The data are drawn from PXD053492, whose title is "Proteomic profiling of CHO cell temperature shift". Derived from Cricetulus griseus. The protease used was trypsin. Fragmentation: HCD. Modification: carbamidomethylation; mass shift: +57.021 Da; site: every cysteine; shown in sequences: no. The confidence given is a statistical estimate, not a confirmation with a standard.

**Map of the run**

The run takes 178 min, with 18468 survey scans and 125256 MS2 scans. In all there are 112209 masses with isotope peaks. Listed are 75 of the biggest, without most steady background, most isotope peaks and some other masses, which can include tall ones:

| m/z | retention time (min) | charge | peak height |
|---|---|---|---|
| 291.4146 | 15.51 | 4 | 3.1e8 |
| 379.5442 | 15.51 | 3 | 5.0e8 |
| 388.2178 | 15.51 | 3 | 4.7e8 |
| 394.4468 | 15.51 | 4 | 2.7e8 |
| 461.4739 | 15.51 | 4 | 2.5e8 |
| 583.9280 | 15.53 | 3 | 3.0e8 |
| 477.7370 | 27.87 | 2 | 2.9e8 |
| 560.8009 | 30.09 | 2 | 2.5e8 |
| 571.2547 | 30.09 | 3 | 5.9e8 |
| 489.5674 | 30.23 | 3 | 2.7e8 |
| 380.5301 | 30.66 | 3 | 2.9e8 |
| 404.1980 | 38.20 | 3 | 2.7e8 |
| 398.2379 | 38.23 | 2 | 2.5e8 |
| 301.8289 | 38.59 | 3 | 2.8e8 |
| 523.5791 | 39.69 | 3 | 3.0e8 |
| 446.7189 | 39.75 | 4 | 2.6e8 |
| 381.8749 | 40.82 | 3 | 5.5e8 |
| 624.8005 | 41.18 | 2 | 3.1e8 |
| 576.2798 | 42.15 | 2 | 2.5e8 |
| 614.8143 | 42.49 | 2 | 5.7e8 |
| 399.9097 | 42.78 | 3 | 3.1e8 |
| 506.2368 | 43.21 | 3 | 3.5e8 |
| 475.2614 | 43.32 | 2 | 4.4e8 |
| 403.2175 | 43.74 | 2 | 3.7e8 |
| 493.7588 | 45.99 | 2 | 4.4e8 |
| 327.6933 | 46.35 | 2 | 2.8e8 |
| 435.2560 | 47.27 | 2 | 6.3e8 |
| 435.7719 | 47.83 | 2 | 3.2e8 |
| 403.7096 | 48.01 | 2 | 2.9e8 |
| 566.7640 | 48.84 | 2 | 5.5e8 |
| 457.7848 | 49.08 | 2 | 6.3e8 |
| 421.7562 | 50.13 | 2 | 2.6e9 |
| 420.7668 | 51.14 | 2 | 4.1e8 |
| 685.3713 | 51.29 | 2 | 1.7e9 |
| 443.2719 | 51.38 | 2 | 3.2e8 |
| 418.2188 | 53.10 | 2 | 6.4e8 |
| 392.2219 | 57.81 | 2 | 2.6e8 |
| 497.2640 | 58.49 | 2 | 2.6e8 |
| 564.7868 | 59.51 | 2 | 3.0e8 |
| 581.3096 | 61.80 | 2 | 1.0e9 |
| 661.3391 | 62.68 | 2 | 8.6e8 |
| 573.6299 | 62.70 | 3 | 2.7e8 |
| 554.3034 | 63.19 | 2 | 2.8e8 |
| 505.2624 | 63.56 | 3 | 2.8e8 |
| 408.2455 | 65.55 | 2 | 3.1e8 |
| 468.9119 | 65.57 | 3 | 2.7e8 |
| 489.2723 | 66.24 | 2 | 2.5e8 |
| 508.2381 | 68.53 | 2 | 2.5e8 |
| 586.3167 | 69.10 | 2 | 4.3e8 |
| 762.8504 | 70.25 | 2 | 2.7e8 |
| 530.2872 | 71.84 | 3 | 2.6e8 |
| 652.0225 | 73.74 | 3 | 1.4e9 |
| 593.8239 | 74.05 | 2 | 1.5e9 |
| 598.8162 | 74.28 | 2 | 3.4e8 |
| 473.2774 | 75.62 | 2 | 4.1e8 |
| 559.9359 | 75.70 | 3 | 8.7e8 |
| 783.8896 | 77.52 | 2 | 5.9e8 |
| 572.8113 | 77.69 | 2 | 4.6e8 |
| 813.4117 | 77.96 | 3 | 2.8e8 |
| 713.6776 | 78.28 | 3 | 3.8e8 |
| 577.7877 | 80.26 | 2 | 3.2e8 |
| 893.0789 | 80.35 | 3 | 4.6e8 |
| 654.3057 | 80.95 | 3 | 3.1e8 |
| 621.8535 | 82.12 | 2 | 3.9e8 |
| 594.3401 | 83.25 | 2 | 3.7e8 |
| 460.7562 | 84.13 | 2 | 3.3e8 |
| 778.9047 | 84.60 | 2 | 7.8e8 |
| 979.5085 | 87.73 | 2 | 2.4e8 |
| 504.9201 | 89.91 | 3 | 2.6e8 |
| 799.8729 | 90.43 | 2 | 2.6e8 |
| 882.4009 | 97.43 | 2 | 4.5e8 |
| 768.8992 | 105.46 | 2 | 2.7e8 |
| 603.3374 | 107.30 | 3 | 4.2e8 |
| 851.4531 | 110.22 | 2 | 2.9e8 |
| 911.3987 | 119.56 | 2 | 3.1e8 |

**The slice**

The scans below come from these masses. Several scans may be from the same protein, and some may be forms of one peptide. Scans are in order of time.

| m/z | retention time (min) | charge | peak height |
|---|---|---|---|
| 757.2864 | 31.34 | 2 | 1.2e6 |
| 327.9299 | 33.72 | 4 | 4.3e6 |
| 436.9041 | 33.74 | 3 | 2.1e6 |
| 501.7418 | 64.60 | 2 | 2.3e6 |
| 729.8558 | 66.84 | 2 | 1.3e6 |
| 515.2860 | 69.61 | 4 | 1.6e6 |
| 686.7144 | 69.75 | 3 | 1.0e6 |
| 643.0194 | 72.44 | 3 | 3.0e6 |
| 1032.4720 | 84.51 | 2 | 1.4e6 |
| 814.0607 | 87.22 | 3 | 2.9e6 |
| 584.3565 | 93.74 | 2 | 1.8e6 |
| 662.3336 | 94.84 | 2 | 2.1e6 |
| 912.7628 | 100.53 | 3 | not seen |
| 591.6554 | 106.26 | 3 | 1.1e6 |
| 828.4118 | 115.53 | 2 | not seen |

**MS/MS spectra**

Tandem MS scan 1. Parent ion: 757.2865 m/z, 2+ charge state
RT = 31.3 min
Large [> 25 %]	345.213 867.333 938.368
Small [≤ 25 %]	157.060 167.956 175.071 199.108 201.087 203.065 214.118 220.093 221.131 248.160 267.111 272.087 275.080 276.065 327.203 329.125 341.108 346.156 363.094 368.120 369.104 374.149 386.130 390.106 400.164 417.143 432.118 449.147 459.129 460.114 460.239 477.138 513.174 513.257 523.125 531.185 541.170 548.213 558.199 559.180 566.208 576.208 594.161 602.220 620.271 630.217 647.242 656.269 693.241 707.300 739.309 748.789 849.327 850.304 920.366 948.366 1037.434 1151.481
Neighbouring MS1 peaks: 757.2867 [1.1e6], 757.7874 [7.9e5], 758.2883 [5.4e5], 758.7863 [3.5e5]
Match: SDCNVACSCDPTK
Posterior probability: 99%
Source protein: Kinesin family member 4 (Kif4a, A0A8C2ME11)
Peak identities: y8 (938.368), y7 (867.333), y3 (345.213), y6 (707.300), y9 (1037.434), b5 (576.208), internal-CN (275.080), y10 (1151.481), b3 (363.094), b4 (477.138), b5-NH3 (559.180), a5 (548.213), b2 (203.065), internal-CNV (374.149), y5 (620.271), internal-DC (276.065), b6 (647.242), b6-NH3 (630.217), y4 (460.239), b4-NH3 (460.114), b5-H2O (558.199), y2 (248.160), a2 (175.071), internal-CSCD (523.125), y8-H2O (920.366), y3-H2O (327.203), y7-NH3 (850.304), internal-NV (214.118), internal-PT (199.108), y7-H2O (849.327), internal-DCN (390.106), b4-H2O (459.129)

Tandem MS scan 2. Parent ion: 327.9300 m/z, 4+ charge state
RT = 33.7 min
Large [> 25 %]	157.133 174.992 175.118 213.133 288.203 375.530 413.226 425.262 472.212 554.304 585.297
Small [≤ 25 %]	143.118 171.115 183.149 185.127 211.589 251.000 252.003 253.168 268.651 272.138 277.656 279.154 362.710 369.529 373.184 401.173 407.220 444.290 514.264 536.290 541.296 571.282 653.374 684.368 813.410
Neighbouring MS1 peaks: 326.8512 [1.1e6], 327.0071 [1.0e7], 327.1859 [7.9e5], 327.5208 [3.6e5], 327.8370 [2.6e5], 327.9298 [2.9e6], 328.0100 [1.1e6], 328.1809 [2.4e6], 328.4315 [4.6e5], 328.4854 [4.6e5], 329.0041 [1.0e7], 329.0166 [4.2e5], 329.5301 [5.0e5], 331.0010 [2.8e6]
Match: AIRDEAVEHIR
Posterior probability: 99%
Source protein: Complex I intermediate-associated protein 30, mitochondrial (Ndufaf1, G3H103)
Peak identities: y4 (554.304), y10^3 (413.226), y9^3 (375.530), y3 (425.262), b5 (585.297), a2 (157.133), y3^2 (213.133), y1 (175.118), y2 (288.203), internal-RDEA (472.212), internal-IRDE (514.264), y4-H2O^2 (268.651), y4-H2O (536.290), y6^2 (362.710), y4^2 (277.656), y5 (653.374), b3^2 (171.115), b2 (185.127)

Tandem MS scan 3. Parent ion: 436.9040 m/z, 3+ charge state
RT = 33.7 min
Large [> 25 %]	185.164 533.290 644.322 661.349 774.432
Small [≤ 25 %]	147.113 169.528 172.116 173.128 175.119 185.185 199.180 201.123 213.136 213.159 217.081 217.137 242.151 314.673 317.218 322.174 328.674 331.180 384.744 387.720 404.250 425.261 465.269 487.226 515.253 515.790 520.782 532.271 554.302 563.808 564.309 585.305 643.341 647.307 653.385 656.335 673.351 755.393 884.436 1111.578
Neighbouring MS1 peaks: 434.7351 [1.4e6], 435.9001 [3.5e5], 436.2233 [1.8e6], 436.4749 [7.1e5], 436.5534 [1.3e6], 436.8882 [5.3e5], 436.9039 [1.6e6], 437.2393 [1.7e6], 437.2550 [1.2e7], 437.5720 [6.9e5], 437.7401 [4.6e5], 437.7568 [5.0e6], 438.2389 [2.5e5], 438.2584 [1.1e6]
Same neutral mass as scan 2, at another charge and at about the same time. Recurring here: that scan's b5, y1, y3, y3^2, y4 and y5.
Match: AIRDEAVEHIR
Posterior probability: 90%
Source protein: Complex I intermediate-associated protein 30, mitochondrial (Ndufaf1, G3H103)
Peak identities: b6 (656.335), y4 (554.302), y3 (425.261), y1 (175.119), b5 (585.305), y3^2 (213.136), b8 (884.436), y5 (653.385), b7 (755.393), b6^2 (328.674)
Probable co-eluting peptide: VLQESGLK, charge 2, m/z 437.25; its peaks: y1 (147.113), b2 (213.159), y3 (317.218), y4 (404.250), y5 (533.290), y6 (661.349), y7 (774.432)

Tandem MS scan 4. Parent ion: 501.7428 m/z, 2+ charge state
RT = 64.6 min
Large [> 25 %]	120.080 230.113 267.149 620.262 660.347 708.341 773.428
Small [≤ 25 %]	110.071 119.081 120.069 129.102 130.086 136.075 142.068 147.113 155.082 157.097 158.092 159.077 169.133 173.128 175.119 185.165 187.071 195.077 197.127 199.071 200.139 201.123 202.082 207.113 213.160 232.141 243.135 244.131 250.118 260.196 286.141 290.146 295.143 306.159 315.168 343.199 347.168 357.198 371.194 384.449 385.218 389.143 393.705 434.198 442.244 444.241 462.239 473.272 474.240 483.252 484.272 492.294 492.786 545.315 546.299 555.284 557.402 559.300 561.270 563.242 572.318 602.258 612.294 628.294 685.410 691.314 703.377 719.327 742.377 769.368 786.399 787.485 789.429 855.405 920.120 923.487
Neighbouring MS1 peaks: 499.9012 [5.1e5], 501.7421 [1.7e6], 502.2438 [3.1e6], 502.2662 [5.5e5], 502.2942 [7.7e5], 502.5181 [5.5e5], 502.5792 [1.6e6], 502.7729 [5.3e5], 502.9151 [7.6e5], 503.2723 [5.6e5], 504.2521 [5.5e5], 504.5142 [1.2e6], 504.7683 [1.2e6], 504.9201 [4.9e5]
Match: FFFSNQGR
Posterior probability: 99%
Source protein: Complex I intermediate-associated protein 30, mitochondrial (Ndufaf1, G3H103)
Peak identities: immonium F (120.080), y6 (708.341), a2 (267.149), y5 (561.270), y1 (175.119), b2 (295.143), y7 (855.405), y4 (474.240), y1-NH3 (158.092), y6-NH3 (691.314), y2 (232.141)

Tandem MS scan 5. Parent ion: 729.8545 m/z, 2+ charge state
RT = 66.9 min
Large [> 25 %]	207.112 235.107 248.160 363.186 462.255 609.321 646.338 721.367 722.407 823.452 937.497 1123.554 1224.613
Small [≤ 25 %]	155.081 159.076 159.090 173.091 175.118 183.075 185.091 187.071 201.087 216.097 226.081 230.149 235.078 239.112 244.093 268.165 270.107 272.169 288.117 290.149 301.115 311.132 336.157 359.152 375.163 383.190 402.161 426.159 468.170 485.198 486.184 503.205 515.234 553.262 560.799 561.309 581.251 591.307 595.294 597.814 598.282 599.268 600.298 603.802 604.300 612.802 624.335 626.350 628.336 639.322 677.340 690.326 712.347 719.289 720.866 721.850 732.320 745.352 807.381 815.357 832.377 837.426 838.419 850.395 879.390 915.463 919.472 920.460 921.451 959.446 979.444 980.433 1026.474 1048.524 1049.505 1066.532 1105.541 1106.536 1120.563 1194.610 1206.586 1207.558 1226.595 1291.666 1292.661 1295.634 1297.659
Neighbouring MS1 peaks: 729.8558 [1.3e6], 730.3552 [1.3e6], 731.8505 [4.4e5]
Match: YATGENTIFVDTK
Posterior probability: 99%
Source protein: Oxysterol-binding protein (Osbpl9, A0A9J7JDX7)
Peak identities: a2 (207.112), b2 (235.107), y5 (609.321), y2 (248.160), y10 (1123.554), y11 (1224.613), y3 (363.186), y8 (937.497), y4 (462.255), y6 (722.407), y7 (823.452), internal-TG (159.076), b3 (336.157), y11-NH3^2 (604.300), internal-AT (173.091), y12-H2O^2 (639.322), internal-TGE (288.117), y9 (1066.532), y12 (1295.634), internal-TGEN (402.161), y11-H2O^2 (603.802), y8-NH3 (920.460), internal-GE (187.071), internal-AT-H2O (155.081), y9-H2O (1048.524), y11^2 (612.802), y11-H2O (1206.586), internal-EN (244.093), y10-NH3 (1106.536), y2-H2O (230.149), b9-H2O (979.444), b7-H2O (719.289), internal-GEN (301.115), y5-H2O (591.307), b8 (850.395), internal-NT (216.097), b8-H2O (832.377), b9-NH3 (980.433), internal-EN-H2O (226.081), y9-NH3 (1049.505), internal-TGE-H2O (270.107), y10-H2O (1105.541), b4-H2O (375.163)

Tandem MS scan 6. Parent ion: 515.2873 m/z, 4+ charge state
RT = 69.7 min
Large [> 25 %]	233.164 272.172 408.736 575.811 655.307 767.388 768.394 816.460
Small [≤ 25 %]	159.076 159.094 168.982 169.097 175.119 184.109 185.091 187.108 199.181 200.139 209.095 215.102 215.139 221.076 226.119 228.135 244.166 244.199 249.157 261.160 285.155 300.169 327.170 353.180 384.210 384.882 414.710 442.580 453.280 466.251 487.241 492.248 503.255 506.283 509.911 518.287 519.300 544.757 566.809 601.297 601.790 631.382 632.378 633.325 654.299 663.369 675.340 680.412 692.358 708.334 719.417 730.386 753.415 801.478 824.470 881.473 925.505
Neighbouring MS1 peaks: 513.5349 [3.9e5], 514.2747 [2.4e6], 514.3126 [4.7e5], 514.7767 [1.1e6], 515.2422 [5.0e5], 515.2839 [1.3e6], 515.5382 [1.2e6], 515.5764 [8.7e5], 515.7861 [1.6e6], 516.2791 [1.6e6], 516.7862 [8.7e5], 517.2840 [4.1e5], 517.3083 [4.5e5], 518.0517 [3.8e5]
Match: NKPIINIDPQTAELNHLK
Posterior probability: 90%
Source protein: Kinesin family member 4 (Kif4a, A0A8C2ME11)
Peak identities: y10^2 (575.811), b4 (453.280), y8 (925.505), b2-NH3 (226.119), y6 (753.415), y10^3 (384.210), b6 (680.412), y7 (824.470), y9-H2O^2 (518.287), y11^2 (633.325), y10-H2O^2 (566.809)

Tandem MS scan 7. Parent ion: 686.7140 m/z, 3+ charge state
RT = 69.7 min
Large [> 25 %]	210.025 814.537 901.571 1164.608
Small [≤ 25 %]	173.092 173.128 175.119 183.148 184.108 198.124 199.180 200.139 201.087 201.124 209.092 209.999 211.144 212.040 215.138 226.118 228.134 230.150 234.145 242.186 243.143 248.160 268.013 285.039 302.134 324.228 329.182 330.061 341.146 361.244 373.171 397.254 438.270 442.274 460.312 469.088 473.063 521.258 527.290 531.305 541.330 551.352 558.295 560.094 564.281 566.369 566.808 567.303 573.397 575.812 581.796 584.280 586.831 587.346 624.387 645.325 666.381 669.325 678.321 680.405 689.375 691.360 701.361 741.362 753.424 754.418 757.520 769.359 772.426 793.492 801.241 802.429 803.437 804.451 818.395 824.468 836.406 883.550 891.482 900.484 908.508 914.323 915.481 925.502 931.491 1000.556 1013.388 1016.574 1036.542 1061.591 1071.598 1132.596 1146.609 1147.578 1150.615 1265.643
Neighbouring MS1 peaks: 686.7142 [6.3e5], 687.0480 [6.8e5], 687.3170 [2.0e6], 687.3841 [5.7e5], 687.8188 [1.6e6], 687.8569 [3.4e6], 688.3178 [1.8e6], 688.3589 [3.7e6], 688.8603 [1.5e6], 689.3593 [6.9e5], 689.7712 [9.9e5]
The same neutral mass as scan 6, in a different charge state and at about the same time. Shared peaks include that scan's b6, y6, y7, y8 and y10^2.
Match: NKPIINIDPQTAELNHLK
Posterior probability: 99%
Source protein: Kinesin family member 4 (Kif4a, A0A8C2ME11)
Peak identities: b2-NH3 (226.118), b8 (908.508), y10^2 (575.812), y10 (1150.615), y8 (925.502), y10-H2O (1132.596), y7 (824.468), b2 (243.143), b6 (680.405), y11 (1265.643), y10-H2O^2 (566.808), b8-NH3 (891.482), y14^2 (803.437), y10-NH3^2 (567.303), y6 (753.424), y9-NH3 (1036.542), y2-H2O (242.186), b5 (566.369), y9^2 (527.290), y5 (624.387), b7 (793.492), y3 (397.254)
Probable co-eluting peptide: TAEAVQGLLEQGR, charge 2, m/z 686.36; its peaks: b2 (173.092), y1 (175.119), b3 (302.134), b4 (373.171), y7 (772.426), y8 (900.484)

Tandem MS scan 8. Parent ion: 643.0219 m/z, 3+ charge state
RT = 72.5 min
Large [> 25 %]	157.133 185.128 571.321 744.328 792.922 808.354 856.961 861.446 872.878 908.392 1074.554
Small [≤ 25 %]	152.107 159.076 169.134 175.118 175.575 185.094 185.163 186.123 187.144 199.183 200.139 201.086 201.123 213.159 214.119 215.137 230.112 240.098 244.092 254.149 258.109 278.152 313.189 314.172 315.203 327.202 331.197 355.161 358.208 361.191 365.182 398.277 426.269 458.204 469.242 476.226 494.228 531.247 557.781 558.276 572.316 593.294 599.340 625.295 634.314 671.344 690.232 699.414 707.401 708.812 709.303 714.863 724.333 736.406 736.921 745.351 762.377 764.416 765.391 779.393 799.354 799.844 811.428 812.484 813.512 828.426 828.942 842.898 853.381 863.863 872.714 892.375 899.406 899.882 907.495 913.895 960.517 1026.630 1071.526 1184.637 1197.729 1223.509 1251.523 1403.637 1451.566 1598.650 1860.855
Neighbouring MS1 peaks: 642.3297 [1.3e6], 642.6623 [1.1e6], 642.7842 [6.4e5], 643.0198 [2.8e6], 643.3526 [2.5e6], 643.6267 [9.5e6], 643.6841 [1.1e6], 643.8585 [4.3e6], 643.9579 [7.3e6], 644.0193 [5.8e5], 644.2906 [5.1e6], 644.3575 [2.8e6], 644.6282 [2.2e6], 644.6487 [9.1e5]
Match: LTGAGGGGCGITLLKPGLER
Posterior probability: 90%
Source protein: Mevalonate kinase (H671_4g13275, A0A061I7F9)
Peak identities: y16^2 (792.922), y18^2 (856.961), y5 (571.321), a2 (187.144), b2 (215.137), y15^2 (764.416), y6 (699.414), y9 (1026.630), b3-H2O (254.149), y1 (175.118), y7 (812.484), y13^2 (707.401), y19^2 (907.495)
Probable co-eluting peptide: LAEQAERYDEMVESMK, charge 3, m/z 643.63; its peaks: b2 (185.128), y2 (278.152), b3 (314.172), y3 (365.182), y4 (494.228), y5 (593.294), y6 (724.333), y7 (853.381)

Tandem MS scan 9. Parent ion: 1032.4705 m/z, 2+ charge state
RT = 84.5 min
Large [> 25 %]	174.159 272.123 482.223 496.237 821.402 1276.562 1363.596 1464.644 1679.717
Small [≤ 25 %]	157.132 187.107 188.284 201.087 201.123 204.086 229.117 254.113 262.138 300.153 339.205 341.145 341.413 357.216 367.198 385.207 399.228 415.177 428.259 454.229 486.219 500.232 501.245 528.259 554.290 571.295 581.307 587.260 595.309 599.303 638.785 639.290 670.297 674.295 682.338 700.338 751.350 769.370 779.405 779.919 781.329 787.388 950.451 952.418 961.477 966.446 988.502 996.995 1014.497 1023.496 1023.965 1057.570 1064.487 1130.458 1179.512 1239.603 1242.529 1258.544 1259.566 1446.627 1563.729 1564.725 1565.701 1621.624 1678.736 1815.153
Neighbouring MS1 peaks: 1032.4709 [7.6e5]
Match: EAALDVTSPDNEPEVSFDK picked at isotope +1
Posterior probability: 99%
Source protein: Complex I intermediate-associated protein 30, mitochondrial (Ndufaf1, G3H103)
Peak identities: y11 (1276.562), y13 (1464.644), y7 (821.402), y12 (1363.596), b3 (272.123), y4 (496.237), b5-H2O (482.223), internal-ALD (300.153), b5 (500.232), y15 (1678.736), y14 13C (1564.725), y9 (1064.487), b2 (201.087), b6 (599.303), y5 (595.309), y14 (1563.729), b3-H2O (254.113), internal-LD (229.117), internal-VT (201.123), b7-H2O (682.338), y8 (950.451), y13-H2O (1446.627), b8-H2O (769.370), y10 (1179.512), b4 (385.207), y11^2 13C (639.290), b4-H2O (367.198), b12 (1242.529), internal-VS (187.107), y11-H2O (1258.544), internal-NEP (341.145), y11^2 (638.785), y2 (262.138), b8 (787.388), b7 (700.338)

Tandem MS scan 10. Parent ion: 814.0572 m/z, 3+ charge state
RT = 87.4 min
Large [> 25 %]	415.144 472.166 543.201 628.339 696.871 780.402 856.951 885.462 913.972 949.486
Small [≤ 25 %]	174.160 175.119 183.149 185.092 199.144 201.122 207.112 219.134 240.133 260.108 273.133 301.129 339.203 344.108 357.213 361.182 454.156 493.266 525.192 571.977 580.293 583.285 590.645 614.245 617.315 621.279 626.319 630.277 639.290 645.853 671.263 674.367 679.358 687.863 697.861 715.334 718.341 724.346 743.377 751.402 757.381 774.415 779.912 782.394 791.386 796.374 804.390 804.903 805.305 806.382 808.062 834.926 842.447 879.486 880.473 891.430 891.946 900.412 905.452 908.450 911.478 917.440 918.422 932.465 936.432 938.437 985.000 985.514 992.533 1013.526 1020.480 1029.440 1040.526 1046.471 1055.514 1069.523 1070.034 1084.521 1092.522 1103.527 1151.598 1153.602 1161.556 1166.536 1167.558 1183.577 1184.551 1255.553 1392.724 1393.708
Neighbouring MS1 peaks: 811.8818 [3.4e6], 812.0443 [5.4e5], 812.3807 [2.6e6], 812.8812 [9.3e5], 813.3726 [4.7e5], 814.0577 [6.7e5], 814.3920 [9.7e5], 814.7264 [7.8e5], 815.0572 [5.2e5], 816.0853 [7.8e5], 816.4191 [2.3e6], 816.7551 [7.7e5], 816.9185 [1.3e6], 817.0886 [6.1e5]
Match: MTQNDSQLQPIQFQYQDNIK picked at isotope +1
Posterior probability: 90%
Source protein: Kinesin family member 4 (Kif4a, A0A8C2ME11)
Peak identities: y6 (780.402), y11 (1393.708), parent-NH3^3 (808.062), y8 (1055.514), y9 (1183.577), b7 (805.305), b9 (1046.471), y5 (617.315), y7-NH3 (891.430), y9-H2O^2 (583.285), y3-NH3 (357.213), b9-NH3 (1029.440), y7 (908.450), y9-NH3 (1166.536)

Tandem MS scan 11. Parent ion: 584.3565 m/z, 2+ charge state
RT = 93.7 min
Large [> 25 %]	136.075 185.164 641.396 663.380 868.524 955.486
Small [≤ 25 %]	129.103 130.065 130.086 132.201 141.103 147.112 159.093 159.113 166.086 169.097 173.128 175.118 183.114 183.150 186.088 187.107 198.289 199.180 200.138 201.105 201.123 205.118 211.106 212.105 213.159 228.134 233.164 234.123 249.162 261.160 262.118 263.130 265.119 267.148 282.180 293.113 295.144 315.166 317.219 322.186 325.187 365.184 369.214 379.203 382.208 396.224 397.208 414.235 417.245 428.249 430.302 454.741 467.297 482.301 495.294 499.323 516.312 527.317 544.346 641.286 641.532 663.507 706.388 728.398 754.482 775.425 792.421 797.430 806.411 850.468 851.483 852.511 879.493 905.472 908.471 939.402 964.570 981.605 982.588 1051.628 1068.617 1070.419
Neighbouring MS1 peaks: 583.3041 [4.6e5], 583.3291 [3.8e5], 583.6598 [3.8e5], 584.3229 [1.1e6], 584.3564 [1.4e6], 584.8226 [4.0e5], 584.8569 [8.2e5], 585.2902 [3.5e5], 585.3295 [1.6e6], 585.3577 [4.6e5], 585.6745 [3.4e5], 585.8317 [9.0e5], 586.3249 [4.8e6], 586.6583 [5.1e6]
Match: VSLNLPNIGIK
Posterior probability: 99%
Source protein: Mevalonate kinase (H671_4g13275, A0A061I7F9)
Peak identities: y6 (641.396), y8 (868.524), y7 (754.482), b2 (187.107), y9 (981.605), a2 (159.113), b3-H2O (282.180), y1 (147.112), internal-SLN (315.166), y3 (317.219), y1-H2O (129.103), internal-PNIGI (495.294), internal-PNIG (382.208), b5 (527.317), b4 (414.235), y4 (430.302), internal-NLP (325.187), b4-NH3 (397.208), a5 (499.323), y1-NH3 (130.086), internal-SLNL (428.249), b2-H2O (169.097), y5 (544.346), b4-H2O (396.224), y9-NH3 (964.570)
Probable co-eluting peptide: VLYEFVLER, charge 2, m/z 584.32; its peaks: y1 (175.118), b2 (213.159), y3 (417.245), y4 (516.312), y5 (663.380), y6 (792.421), y7 (955.486)

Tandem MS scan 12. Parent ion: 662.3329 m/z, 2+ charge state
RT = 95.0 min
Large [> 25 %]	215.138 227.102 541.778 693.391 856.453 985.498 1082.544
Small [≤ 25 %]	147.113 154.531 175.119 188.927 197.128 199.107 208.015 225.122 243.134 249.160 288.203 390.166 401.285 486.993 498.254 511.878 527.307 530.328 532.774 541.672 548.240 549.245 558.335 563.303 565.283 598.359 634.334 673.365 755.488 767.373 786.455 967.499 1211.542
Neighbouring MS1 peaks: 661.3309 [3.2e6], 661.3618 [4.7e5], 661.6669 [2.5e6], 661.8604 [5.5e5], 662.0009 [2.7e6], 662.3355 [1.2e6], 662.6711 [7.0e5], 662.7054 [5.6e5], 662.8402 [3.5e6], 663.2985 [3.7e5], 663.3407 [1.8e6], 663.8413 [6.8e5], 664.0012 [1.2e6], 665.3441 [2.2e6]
Match: none found

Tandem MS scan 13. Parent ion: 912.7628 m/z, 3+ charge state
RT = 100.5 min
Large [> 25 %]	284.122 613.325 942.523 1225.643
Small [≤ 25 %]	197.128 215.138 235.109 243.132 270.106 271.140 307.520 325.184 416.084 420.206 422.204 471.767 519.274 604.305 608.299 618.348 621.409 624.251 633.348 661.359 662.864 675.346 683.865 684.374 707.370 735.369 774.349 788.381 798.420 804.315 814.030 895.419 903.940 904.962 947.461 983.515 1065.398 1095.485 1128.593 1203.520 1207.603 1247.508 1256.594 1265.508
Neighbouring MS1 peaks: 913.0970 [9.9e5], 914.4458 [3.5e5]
Match: EISEGCQTCLSFVPGEPQVVVGTDK
Posterior probability: 90%
Source protein: Kinesin family member 4 (Kif4a, A0A8C2ME11)
Peak identities: y12 (1225.643), y12^2 (613.325), y9 (942.523), internal-PGE (284.122), b11-H2O (1247.508), y9^2 (471.767), y4 (420.206), y6 (618.348), a2 (215.138), b9 (1065.398), y11 (1128.593), b11 (1265.508), y5 (519.274), internal-SF (235.109), y13^2 (662.864), internal-VP (197.128), b7 (804.315), b2 (243.132)

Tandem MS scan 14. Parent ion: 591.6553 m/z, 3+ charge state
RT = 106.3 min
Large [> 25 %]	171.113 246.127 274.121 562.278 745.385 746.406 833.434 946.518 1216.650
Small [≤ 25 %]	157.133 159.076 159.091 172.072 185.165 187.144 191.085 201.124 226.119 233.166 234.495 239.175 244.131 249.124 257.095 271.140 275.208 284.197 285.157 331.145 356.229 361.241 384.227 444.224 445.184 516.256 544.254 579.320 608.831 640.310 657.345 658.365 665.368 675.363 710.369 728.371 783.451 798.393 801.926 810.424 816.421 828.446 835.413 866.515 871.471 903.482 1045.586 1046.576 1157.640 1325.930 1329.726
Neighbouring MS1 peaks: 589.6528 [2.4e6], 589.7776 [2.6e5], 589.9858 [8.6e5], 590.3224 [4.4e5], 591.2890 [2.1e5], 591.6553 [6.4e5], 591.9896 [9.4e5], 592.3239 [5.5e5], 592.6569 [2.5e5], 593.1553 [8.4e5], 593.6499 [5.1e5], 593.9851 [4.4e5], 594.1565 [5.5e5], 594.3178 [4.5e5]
Match: GLLCLGNVISALGDDKK
Posterior probability: 99%
Source protein: Kinesin family member 4 (Kif4a, A0A8C2ME11)
Peak identities: y8 (833.434), y9 (946.518), y14^2 (745.385), b2 (171.113), internal-LC-CO (246.127), internal-LC (274.121), y5 (562.278), y12 (1216.650), y7 (746.406), y2 (275.208), y6 (675.363), y12^2 (608.831), y13^2 (665.368), y15^2 (801.926), b3 (284.197), internal-IS (201.124), y6-H2O (657.345), y10 (1045.586), b7 (728.371), b8-NH3 (810.424), internal-CLGN (445.184), internal-LGN (285.157), internal-GN (172.072), y13 (1329.726), b4 (444.224), b7-H2O (710.369), internal-SA (159.076), y4-H2O^2 (244.131), y8-NH3 (816.421), internal-GNV (271.140)

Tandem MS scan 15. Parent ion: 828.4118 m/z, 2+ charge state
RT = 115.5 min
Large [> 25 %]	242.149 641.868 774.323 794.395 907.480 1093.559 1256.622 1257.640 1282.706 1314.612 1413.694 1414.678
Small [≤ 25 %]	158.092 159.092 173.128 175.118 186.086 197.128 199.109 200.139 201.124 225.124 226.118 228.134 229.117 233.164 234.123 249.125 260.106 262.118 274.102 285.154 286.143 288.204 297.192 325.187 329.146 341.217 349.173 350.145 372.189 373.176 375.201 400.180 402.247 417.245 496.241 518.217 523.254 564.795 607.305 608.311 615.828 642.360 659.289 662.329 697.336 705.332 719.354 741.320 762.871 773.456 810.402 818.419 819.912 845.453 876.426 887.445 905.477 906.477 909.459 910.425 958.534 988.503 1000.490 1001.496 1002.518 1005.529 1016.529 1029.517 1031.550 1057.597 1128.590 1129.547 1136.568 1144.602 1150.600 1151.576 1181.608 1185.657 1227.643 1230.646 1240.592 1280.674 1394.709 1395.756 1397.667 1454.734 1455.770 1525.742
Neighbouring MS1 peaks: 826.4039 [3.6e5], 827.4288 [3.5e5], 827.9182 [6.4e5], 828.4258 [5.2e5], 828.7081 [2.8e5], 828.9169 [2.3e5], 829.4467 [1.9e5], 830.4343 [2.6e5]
Match: LQVGQELIDYFSDK picked at isotope +1
Posterior probability: 90%
Source protein: CLIP-associating protein 1 (A0A8C2LSX3)
Peak identities: b2 (242.149), y12 (1413.694), y11 (1314.612), y6 (774.323), y9 (1129.547), y8 13C (1001.496), b2-NH3 (225.124), y8 (1000.490), y4 (496.241), y13-NH3^2 (762.871), y3 (349.173), internal-QVG (285.154), b3 (341.217), y10-NH3 (1240.592)

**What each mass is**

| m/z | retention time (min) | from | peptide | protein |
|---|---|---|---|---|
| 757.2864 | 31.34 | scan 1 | SDCNVACSCDPTK | Kif4a |
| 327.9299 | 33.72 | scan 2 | AIRDEAVEHIR | Ndufaf1 |
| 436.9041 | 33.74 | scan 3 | AIRDEAVEHIR | Ndufaf1 |
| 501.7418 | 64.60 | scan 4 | FFFSNQGR | Ndufaf1 |
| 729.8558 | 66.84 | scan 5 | YATGENTIFVDTK | Osbpl9 |
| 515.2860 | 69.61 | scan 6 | NKPIINIDPQTAELNHLK | Kif4a |
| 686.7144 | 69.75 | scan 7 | NKPIINIDPQTAELNHLK | Kif4a |
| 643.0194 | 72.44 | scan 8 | LTGAGGGGCGITLLKPGLER | Mevalonate kinase (A0A061I7F9) |
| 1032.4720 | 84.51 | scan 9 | EAALDVTSPDNEPEVSFDK picked at isotope +1 | Ndufaf1 |
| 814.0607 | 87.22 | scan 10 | MTQNDSQLQPIQFQYQDNIK picked at isotope +1 | Kif4a |
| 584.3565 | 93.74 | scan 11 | VSLNLPNIGIK | Mevalonate kinase (A0A061I7F9) |
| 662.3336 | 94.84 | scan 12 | not assigned | - |
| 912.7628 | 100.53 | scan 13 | EISEGCQTCLSFVPGEPQVVVGTDK | Kif4a |
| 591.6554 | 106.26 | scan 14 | GLLCLGNVISALGDDKK | Kif4a |
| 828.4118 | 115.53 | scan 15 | LQVGQELIDYFSDK picked at isotope +1 | CLIP-associating protein 1 (A0A8C2LSX3) |

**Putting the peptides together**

- Scans 1, 6, 7, 10, 13 and 14: 5 peptides of Kinesin family member 4 (Kif4a, A0A8C2ME11). These scans cover residues 23-47, 267-283, 339-356, 547-566 and 1107-1119 of its 1231 residues.
- Scans 2, 3, 4 and 9: 3 peptides of Complex I intermediate-associated protein 30, mitochondrial (Ndufaf1, G3H103). These scans cover residues 67-96 and 260-267 of its 329 residues.
- Scans 8 and 11: 2 peptides of Mevalonate kinase (H671_4g13275, A0A061I7F9). These scans cover residues 1057-1067 and 1339-1358 of its 1403 residues.